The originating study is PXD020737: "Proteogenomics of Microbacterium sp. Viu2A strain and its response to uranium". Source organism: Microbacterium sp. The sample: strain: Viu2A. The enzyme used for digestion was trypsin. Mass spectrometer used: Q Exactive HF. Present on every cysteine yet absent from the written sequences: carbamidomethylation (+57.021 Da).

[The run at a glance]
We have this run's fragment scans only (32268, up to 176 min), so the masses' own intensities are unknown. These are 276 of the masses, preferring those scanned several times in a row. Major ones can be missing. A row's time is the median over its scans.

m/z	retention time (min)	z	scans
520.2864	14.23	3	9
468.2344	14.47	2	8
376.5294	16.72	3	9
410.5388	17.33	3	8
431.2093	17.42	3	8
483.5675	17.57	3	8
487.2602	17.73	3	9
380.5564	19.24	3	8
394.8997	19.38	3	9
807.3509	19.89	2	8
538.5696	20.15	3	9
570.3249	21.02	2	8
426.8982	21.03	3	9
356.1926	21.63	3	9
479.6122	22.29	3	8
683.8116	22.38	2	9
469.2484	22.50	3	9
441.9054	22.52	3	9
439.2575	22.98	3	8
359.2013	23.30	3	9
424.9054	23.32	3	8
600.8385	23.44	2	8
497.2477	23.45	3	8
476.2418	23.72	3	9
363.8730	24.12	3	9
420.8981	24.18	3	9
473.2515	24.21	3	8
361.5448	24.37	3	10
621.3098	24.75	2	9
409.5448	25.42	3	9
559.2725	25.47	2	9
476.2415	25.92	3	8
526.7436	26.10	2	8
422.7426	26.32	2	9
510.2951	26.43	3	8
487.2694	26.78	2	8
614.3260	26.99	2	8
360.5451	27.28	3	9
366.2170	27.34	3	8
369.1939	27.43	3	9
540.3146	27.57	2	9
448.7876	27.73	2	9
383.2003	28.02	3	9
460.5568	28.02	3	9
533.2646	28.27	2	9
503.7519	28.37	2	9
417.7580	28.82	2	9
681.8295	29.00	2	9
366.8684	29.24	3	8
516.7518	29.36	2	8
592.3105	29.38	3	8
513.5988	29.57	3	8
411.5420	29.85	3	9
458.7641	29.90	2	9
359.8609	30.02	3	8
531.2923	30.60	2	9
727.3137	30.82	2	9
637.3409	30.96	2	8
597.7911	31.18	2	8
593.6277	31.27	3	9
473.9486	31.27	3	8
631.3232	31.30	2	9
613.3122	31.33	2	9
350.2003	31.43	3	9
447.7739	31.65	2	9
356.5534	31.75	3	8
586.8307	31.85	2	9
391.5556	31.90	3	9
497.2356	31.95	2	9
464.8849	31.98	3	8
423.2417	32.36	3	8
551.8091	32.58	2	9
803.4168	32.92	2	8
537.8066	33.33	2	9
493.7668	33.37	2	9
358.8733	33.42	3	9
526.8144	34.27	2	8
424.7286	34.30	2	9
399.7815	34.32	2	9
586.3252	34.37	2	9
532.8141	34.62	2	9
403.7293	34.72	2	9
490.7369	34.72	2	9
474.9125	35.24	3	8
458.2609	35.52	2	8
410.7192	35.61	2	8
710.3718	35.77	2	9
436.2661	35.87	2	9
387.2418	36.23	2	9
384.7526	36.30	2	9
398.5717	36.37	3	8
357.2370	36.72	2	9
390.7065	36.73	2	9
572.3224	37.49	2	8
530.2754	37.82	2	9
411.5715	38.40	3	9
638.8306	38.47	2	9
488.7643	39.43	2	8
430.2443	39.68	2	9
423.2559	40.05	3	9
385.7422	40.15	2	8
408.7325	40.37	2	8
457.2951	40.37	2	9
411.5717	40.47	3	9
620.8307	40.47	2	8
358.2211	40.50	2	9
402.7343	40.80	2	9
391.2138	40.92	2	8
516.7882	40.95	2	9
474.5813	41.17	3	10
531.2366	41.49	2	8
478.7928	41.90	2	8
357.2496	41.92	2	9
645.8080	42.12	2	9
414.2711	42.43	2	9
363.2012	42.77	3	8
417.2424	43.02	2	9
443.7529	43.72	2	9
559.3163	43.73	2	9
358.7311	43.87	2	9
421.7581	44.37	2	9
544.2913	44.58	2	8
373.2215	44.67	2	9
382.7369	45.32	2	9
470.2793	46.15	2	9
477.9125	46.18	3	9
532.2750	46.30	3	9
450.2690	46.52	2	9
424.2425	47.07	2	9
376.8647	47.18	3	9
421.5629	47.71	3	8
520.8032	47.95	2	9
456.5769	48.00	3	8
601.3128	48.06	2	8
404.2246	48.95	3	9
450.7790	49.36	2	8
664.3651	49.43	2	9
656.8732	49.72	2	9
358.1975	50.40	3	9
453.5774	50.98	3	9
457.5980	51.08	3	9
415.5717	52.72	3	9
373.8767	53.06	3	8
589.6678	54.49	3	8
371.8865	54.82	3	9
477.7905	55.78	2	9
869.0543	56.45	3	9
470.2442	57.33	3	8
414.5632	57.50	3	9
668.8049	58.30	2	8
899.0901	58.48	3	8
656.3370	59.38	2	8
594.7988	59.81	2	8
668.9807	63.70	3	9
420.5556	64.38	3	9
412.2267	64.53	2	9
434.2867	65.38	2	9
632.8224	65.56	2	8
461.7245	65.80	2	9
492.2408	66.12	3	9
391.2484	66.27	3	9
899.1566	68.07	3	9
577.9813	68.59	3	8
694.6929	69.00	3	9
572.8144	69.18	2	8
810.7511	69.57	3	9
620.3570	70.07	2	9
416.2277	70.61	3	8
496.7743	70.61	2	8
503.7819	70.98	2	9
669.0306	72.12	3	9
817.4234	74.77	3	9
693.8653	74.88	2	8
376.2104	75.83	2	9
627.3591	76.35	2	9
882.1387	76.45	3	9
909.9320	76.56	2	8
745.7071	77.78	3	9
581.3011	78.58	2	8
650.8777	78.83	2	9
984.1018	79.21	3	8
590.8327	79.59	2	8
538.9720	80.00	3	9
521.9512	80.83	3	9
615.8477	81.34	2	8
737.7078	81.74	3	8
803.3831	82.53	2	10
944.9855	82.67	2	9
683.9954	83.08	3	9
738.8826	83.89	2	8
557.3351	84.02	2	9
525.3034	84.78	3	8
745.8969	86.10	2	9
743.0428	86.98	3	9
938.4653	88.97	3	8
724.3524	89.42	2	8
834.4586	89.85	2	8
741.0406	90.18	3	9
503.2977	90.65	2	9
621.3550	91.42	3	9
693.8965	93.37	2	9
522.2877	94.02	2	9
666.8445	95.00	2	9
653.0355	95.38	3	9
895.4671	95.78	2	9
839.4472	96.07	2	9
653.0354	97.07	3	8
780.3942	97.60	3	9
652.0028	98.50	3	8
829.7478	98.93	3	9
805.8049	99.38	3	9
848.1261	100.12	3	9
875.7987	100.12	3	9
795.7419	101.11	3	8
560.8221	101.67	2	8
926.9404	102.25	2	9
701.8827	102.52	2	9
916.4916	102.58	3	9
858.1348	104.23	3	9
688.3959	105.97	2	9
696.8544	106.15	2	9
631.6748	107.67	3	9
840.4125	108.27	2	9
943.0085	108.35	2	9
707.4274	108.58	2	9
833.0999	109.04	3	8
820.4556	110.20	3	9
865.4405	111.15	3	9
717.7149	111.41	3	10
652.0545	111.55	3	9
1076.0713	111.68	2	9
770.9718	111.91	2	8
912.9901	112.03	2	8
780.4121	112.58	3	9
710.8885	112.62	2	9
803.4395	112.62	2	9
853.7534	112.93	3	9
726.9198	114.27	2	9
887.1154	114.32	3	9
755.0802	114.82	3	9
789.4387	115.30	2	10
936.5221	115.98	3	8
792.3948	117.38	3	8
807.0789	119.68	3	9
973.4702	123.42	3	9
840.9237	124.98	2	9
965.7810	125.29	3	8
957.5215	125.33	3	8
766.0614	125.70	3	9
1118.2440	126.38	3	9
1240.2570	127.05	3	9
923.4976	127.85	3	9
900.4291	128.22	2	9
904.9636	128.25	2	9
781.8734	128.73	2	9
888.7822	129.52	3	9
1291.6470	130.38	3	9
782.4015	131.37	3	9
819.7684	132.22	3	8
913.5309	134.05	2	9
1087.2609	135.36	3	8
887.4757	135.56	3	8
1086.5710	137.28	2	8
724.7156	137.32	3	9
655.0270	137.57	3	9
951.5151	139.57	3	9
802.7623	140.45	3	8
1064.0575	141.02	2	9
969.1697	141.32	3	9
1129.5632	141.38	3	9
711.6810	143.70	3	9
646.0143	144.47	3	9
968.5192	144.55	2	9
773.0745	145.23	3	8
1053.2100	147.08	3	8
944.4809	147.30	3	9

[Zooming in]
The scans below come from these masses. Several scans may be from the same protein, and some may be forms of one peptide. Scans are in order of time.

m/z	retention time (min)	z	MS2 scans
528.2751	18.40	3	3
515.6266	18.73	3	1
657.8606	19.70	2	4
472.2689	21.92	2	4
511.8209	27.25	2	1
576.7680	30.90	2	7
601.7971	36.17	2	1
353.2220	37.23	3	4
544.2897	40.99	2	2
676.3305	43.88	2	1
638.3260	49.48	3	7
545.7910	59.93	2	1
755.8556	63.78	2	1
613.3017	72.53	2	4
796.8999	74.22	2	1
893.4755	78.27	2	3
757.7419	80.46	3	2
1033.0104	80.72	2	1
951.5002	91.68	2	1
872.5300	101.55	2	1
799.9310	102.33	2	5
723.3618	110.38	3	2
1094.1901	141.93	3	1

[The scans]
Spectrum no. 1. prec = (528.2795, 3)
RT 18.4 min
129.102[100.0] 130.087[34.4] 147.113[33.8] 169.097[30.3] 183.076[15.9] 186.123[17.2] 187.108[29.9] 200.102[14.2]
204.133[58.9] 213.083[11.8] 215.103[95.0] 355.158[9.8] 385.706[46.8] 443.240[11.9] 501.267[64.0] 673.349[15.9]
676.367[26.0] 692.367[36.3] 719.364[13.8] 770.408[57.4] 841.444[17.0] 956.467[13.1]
Likeliest peptide: AQGGRVEEREGPLGK
Reliability: 90%
Interpreted peaks:
ion	m/z
y_1-H2O	129.10
y_1-NH3	130.09
y_1	147.11
b_2-NH3	183.08
y_2-H2O	186.12
y_2-NH3	187.11
b_2	200.10
y_2	204.13
y_8^2+	443.24
y_13^2+	692.37

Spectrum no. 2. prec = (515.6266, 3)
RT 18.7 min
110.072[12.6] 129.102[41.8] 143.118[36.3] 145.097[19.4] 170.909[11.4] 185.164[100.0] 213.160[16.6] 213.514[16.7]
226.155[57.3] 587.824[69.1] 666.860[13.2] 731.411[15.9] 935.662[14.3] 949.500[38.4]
Likeliest peptide: LVSAPKTESVKTER
Reliability: 60%
Interpreted peaks:
ion	m/z
a_2	185.16
b_2	213.16
PK internal	226.16
y_10^2+	587.82
y_12^2+	666.86
y_8	949.50

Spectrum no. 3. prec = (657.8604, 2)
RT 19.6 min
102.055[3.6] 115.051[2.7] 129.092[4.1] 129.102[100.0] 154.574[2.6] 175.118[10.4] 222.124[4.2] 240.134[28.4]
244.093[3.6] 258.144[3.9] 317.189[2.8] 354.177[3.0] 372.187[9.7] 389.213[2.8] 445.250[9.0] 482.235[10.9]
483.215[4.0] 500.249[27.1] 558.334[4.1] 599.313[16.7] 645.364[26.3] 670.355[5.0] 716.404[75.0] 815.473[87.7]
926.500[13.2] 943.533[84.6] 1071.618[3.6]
Likeliest peptide: GGEKQVASIQAAR
Reliability: 99%
Interpreted peaks:
ion	m/z
Imm-E	102.06
b_2	115.05
y_1	175.12
EK-H2O internal	240.13
b_3	244.09
EK internal	258.14
y_3	317.19
b_4-H2O	354.18
b_4	372.19
y_4	445.25
b_5-H2O	482.24
b_5-NH3	483.22
b_5	500.25
y_5	558.33
b_6	599.31
y_6	645.36
b_7	670.36
y_7	716.40
y_8	815.47
y_9-NH3	926.50
y_9	943.53
y_10	1071.62

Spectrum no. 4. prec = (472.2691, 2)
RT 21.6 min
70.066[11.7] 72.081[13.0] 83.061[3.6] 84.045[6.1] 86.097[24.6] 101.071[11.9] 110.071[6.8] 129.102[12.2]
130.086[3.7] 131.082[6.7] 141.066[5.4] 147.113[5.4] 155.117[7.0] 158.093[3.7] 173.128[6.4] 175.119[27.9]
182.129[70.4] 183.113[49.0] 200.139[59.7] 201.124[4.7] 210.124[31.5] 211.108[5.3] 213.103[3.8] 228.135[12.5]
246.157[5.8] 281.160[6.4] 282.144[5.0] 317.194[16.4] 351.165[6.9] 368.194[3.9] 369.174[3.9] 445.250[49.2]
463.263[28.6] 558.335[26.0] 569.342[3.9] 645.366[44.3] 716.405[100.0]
Against scan 3, the neutral mass is about 371.18 Da lighter. Shared peaks include that scan's y_1, y_3, y_4, y_5, y_6 and y_7. Moved by the same mass: that scan's b_6 to 228.14 (b_2 here).
Likeliest peptide: QVASIQAAR
Reliability: 99%
Interpreted peaks:
ion	m/z
Imm-V	72.08
Imm-Q-NH3	84.05
Imm-L/I	86.10
a_1	101.07
y_1-NH3	158.09
SI-CO internal	173.13
y_1	175.12
SI-H2O internal	183.11
a_2	200.14
SI internal	201.12
b_2-H2O	210.12
b_2-NH3	211.11
b_2	228.14
y_2	246.16
b_3-H2O	281.16
b_3-NH3	282.14
y_3	317.19
b_4-H2O	368.19
b_4-NH3	369.17
y_4	445.25
p-H2O^2+	463.26
y_5	558.34
y_6	645.37
y_7	716.41

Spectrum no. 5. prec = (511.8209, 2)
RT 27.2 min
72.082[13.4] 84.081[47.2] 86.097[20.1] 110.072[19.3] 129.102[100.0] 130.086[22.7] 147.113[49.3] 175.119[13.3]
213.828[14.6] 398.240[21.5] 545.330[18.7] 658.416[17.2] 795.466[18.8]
Likeliest peptide: KVHITSPIK
Reliability: 99%
Interpreted peaks:
ion	m/z
Imm-V	72.08
Imm-K-NH3	84.08
Imm-L/I	86.10
Imm-H	110.07
y_1-H2O	129.10
y_1-NH3	130.09
y_1	147.11
y_7^2+	398.24
y_5	545.33
y_6	658.42
y_7	795.47

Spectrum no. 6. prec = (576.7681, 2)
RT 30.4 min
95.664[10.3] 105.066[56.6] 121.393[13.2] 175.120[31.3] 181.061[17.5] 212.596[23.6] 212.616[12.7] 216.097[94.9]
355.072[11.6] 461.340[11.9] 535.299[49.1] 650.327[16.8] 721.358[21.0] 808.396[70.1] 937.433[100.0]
Likeliest peptide: SQESADAFAAR
Reliability: 99%
Interpreted peaks:
ion	m/z
y_1	175.12
b_2	216.10
y_5	535.30
y_6	650.33
y_7	721.36
y_8	808.40
y_9	937.43

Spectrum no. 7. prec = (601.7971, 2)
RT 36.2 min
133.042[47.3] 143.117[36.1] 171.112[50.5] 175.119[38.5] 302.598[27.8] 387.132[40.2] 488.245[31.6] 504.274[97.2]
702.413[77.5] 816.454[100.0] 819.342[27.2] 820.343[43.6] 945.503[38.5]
Likeliest peptide: CPENVVTVER
Reliability: 99%
Interpreted peaks:
ion	m/z
a_1	133.04
y_1	175.12
b_3	387.13
y_4	504.27
y_6	702.41
y_7	816.45
y_8	945.50

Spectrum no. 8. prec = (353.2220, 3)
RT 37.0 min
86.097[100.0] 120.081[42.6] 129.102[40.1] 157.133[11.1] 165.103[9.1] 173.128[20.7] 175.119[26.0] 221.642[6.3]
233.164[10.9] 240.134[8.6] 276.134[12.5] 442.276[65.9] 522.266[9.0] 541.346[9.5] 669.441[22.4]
Likeliest peptide: IFQKVPAVR
Reliability: 99%
Interpreted peaks:
ion	m/z
Imm-L/I	86.10
Imm-F	120.08
y_1	175.12
y_4^2+	221.64
a_2	233.16
FQ internal	276.13
y_4	442.28
y_5	541.35
y_6	669.44

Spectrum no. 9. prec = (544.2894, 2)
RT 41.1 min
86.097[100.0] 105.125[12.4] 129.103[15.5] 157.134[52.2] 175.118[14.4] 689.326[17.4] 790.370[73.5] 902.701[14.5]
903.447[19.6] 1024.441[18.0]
Likeliest peptide: ALITNDAVDR
Reliability: 90%
Interpreted peaks:
ion	m/z
Imm-L/I	86.10
a_2	157.13
y_1	175.12
y_6	689.33
y_7	790.37
y_8	903.45

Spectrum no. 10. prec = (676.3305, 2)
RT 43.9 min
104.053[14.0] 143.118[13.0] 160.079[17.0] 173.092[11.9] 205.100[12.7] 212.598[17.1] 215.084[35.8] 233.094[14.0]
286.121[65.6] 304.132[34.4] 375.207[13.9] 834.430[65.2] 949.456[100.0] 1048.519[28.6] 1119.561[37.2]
Likeliest peptide: MTAVDGTETISAR
Reliability: 90%
Interpreted peaks:
ion	m/z
Imm-M	104.05
TA internal	173.09
a_2	205.10
b_2-H2O	215.08
b_2	233.09
b_3-H2O	286.12
b_3	304.13
y_8	834.43
y_9	949.46
y_10	1048.52
y_11	1119.56

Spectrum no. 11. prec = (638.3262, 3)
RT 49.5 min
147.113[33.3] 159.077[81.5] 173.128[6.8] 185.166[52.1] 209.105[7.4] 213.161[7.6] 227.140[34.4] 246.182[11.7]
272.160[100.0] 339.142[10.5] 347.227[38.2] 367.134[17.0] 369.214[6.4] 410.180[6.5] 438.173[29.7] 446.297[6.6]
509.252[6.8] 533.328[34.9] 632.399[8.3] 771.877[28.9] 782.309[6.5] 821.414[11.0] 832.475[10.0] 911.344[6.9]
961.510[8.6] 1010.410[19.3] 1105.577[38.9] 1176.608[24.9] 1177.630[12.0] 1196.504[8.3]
Likeliest peptide: SALVGGDHAGSEAEVSVTVK
Reliability: 99%
Interpreted peaks:
ion	m/z
y_1	147.11
b_2	159.08
LV-CO internal	185.17
HA internal	209.11
LV internal	213.16
y_2	246.18
b_3	272.16
y_3	347.23
GGDH internal	367.13
y_4	446.30
y_5	533.33
y_6	632.40
y_16^2+	771.88
y_17^2+	821.41
y_8	832.48
y_9	961.51
y_11	1105.58
y_12	1176.61

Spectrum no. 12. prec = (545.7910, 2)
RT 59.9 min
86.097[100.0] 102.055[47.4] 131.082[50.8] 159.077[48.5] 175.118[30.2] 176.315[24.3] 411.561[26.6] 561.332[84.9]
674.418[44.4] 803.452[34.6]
Likeliest peptide: SAEELSSLVR
Reliability: 99%
Interpreted peaks:
ion	m/z
Imm-L/I	86.10
Imm-E	102.06
a_2	131.08
b_2	159.08
y_1	175.12
y_5	561.33
y_6	674.42
y_7	803.45

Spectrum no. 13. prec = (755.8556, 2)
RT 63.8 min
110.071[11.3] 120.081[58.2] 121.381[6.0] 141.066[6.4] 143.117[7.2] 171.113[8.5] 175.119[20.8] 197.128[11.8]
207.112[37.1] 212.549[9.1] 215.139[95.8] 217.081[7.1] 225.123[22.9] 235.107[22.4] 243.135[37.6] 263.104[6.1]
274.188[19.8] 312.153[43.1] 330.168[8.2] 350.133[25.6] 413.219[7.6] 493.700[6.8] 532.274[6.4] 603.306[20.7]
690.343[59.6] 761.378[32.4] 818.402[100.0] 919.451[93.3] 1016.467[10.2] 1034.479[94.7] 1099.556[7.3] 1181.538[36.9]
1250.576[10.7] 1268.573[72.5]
Likeliest peptide: ELSFDTGASAEEVR
Reliability: 99%
Interpreted peaks:
ion	m/z
Imm-F	120.08
y_1	175.12
SF-CO internal	207.11
a_2	215.14
DT internal	217.08
b_2-H2O	225.12
SF internal	235.11
b_2	243.14
FD internal	263.10
y_2	274.19
b_3-H2O	312.15
b_3	330.17
SFD internal	350.13
y_4	532.27
y_5	603.31
y_6	690.34
y_7	761.38
y_8	818.40
y_9	919.45
y_10-H2O	1016.47
y_10	1034.48
y_11	1181.54
y_12-H2O	1250.58
y_12	1268.57

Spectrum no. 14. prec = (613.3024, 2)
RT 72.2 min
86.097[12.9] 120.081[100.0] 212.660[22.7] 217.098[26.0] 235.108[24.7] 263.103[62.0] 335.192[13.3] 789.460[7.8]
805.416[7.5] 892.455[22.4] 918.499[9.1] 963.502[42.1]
Likeliest peptide: FDASDLEISTK
Reliability: 90%
Interpreted peaks:
ion	m/z
Imm-L/I	86.10
Imm-F	120.08
a_2	235.11
b_2	263.10
y_3	335.19
y_7	805.42
y_8	892.46
y_9	963.50

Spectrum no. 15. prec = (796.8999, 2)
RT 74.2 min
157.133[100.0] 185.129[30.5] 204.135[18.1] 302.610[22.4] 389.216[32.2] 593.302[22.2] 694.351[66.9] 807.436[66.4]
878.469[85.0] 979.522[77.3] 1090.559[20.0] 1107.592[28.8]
Likeliest peptide: ALDDAQTALTGFGQGK
Reliability: 99%
Interpreted peaks:
ion	m/z
a_2	157.13
b_2	185.13
y_2	204.14
y_4	389.22
y_6	593.30
y_7	694.35
y_8	807.44
y_9	878.47
y_10	979.52
y_11-NH3	1090.56

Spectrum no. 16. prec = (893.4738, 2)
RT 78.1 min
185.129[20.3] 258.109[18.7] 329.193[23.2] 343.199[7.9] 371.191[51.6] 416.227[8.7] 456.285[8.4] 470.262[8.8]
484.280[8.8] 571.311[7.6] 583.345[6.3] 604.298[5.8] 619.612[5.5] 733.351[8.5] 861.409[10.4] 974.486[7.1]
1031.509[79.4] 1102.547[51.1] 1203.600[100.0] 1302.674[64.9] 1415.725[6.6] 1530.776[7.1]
Likeliest peptide: IAADIVTAGLQESTSPGR
Reliability: 99%
Interpreted peaks:
ion	m/z
b_2	185.13
QE internal	258.11
y_3	329.19
a_4	343.20
b_4	371.19
y_4	416.23
a_5	456.29
b_5	484.28
b_6	583.35
y_6	604.30
y_7	733.35
y_8	861.41
y_9	974.49
y_10	1031.51
y_11	1102.55
y_12	1203.60
y_13	1302.67
y_14	1415.73
y_15	1530.78

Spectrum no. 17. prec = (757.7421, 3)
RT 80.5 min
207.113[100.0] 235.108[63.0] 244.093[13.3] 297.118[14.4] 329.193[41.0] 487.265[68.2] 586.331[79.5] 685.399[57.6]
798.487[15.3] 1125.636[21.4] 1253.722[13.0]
Likeliest peptide: AYEGQIDQLKAGAQIVVGTPGR
Reliability: 90%
Interpreted peaks:
ion	m/z
a_2	207.11
b_2	235.11
DQ internal	244.09
y_3	329.19
y_5	487.27
y_6	586.33
y_7	685.40
y_8	798.49
y_12	1125.64
y_13	1253.72

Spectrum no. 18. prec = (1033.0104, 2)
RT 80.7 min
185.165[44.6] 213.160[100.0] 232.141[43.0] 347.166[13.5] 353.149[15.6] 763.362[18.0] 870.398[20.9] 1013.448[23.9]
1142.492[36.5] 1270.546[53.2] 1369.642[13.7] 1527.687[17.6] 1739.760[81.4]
Likeliest peptide: LVLPDGTVQESYTSEVDGR
Reliability: 99%
Interpreted peaks:
ion	m/z
a_2	185.17
b_2	213.16
y_2	232.14
y_3	347.17
y_7	763.36
y_16^2+	870.40
y_9	1013.45
y_10	1142.49
y_11	1270.55
y_12	1369.64
y_14	1527.69
y_16	1739.76

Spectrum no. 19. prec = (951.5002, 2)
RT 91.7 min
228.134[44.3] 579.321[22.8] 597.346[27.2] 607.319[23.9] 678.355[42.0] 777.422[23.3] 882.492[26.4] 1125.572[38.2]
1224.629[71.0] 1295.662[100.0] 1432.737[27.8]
Likeliest peptide: GAVIEHAVNEGLDKFFR
Reliability: 90%
Interpreted peaks:
ion	m/z
b_3	228.13
a_6	579.32
y_4	597.35
b_6	607.32
b_7	678.36
b_8	777.42
y_7	882.49
y_9	1125.57
y_10	1224.63
y_11	1295.66
y_12	1432.74

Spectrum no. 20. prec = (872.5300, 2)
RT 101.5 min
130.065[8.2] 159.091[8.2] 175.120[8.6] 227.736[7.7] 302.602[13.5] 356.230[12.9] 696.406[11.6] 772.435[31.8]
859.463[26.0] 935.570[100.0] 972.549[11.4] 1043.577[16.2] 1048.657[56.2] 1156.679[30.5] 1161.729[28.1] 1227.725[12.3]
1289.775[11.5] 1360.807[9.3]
Likeliest peptide: LGGGVAQILPSPVVPIAR
Reliability: 90%
Interpreted peaks:
ion	m/z
y_1	175.12
b_8	696.41
y_9	935.57
y_10	1048.66
y_11	1161.73

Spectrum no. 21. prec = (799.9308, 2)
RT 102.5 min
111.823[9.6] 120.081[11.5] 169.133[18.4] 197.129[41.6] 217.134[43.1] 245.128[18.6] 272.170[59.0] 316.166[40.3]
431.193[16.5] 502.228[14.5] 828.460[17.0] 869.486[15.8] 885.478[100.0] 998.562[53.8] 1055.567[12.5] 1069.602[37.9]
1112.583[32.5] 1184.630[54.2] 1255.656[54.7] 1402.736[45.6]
Likeliest peptide: VPFADALGELNTVPR
Reliability: 99%
Interpreted peaks:
ion	m/z
Imm-F	120.08
a_2	169.13
b_2	197.13
PF-CO internal	217.13
PF internal	245.13
y_2	272.17
PFA internal	316.17
PFAD internal	431.19
PFADA internal	502.23
y_7	828.46
y_8	885.48
y_9	998.56
y_10	1069.60
y_11	1184.63
y_12	1255.66
y_13	1402.74

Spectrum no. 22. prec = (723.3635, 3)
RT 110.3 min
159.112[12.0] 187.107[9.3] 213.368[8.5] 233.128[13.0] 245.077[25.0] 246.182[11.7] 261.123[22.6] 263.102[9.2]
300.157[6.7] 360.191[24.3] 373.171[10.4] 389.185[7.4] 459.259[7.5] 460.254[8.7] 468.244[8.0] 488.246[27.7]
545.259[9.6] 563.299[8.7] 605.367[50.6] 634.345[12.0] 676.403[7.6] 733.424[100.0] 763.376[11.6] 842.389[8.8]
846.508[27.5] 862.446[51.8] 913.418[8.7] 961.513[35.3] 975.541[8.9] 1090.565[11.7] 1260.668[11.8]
Likeliest peptide: AATTAEVESAFDELGAPYVVK
Reliability: 90%
Interpreted peaks:
ion	m/z
PY-CO internal	233.13
DE internal	245.08
y_2	246.18
PY internal	261.12
FD internal	263.10
AEV internal	300.16
PYV internal	360.19
GAPY internal	389.19
PYVV internal	459.26
b_6	545.26
y_5	605.37
y_6	676.40
y_7	733.42
b_9-H2O	842.39
y_8	846.51
b_10-H2O	913.42
y_9	975.54
y_10	1090.57
Probably co-isolated: SVADLVVEAGLMSR (2+, m/z 723.89): b_2 187.11, b_4 373.17, y_5 563.30, y_7 763.38, y_8 862.45, y_9 961.51, y_12 1260.67

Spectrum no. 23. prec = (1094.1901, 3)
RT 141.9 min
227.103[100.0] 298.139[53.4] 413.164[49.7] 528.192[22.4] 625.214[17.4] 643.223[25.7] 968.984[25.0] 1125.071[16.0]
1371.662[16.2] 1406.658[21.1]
Likeliest peptide: ELPEADDDFAQIASEFDTIAELRESLAER
Reliability: 60%
Interpreted peaks:
ion	m/z
y_17^2+	968.98
y_20^2+	1125.07
y_25^2+	1406.66

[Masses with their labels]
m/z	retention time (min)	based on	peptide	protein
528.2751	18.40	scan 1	AQGGRVEEREGPLGK	DUF3710 domain-containing protein (A0AAD3X549)
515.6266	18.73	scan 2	LVSAPKTESVKTER (uncertain)	RNA helicase (A0AAD3X5I7), if the peptide is right
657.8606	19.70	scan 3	GGEKQVASIQAAR	rplI
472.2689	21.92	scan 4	QVASIQAAR	rplI
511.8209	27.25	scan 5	KVHITSPIK	rplI
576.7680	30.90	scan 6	SQESADAFAAR	Gfo/Idh/MocA family oxidoreductase (A0ACD4B366)
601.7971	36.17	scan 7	CPENVVTVER	Riboflavin biosynthesis protein (A0AAD3X4G4)
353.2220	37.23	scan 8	IFQKVPAVR	RNA helicase (A0AAD3X5I7)
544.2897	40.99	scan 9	ALITNDAVDR	L-glutamate gamma-semialdehyde dehydrogenase (A0A4Y4B6J0)
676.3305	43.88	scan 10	MTAVDGTETISAR	Histidinol-phosphatase (A0AAD3ZZW1)
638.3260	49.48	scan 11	SALVGGDHAGSEAEVSVTVK	tig
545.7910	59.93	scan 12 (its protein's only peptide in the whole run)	SAEELSSLVR	Hemolysin family protein (A0AAJ5V9T6) (rests on one peptide)
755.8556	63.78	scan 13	ELSFDTGASAEEVR	DUF3107 domain-containing protein (A0ACD4B336)
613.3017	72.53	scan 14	FDASDLEISTK	Histidinol-phosphatase (A0AAD3ZZW1)
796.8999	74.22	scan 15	ALDDAQTALTGFGQGK	Penicillin-binding transpeptidase domain-containing protein (A0AAJ6ANG7)
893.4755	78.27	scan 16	IAADIVTAGLQESTSPGR	tetrahydrofolate synthase (A0AAD3X5H5)
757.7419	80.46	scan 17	AYEGQIDQLKAGAQIVVGTPGR	RNA helicase (A0AAD3X5I7)
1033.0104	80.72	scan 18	LVLPDGTVQESYTSEVDGR	Gfo/Idh/MocA family oxidoreductase (A0ACD4B366)
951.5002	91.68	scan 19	GAVIEHAVNEGLDKFFR	tig
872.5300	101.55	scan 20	LGGGVAQILPSPVVPIAR	L-glutamate gamma-semialdehyde dehydrogenase (A0A4Y4B6J0)
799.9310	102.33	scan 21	VPFADALGELNTVPR	6-phosphofructokinase (A0ACD4B289)
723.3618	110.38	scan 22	AATTAEVESAFDELGAPYVVK	purD
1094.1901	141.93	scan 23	ELPEADDDFAQIASEFDTIAELRESLAER (uncertain)	tig, if the peptide is right

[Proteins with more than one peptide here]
- Scans 3, 4 and 5: 3 peptides of 50S ribosomal protein L9 (rplI, A0ACD4B6M7, Microbacterium maritypicum). These scans cover residues 43-55 and 115-123 of its 150 residues.
- Scans 6 and 18: 2 peptides of Gfo/Idh/MocA family oxidoreductase (NMQ05_12830, A0ACD4B366, Microbacterium maritypicum). These scans cover residues 36-46 and 259-277 of its 328 residues.
- Scans 8 and 17: 2 peptides of RNA helicase (F6W70_05590, A0AAD3X5I7, Microbacterium maritypicum). These scans cover residues 110-131 and 169-177 of its 506 residues. Scan 2 may belong here too.
- Scans 9 and 20: 2 peptides of L-glutamate gamma-semialdehyde dehydrogenase (MLI01_22830, A0A4Y4B6J0, Microbacterium maritypicum). These scans cover residues 95-112 and 728-737 of its 1216 residues.
- Scans 10 and 14: 2 peptides of Histidinol-phosphatase (F6W70_07110, A0AAD3ZZW1, Microbacterium maritypicum). These scans cover residues 32-42 and 234-246 of its 265 residues.
- Scans 11 and 19: 2 peptides of Trigger factor (tig, A0AAD3X5Z6, Microbacterium maritypicum). These scans cover residues 62-78 and 219-238 of its 489 residues. Scan 23 may belong here too.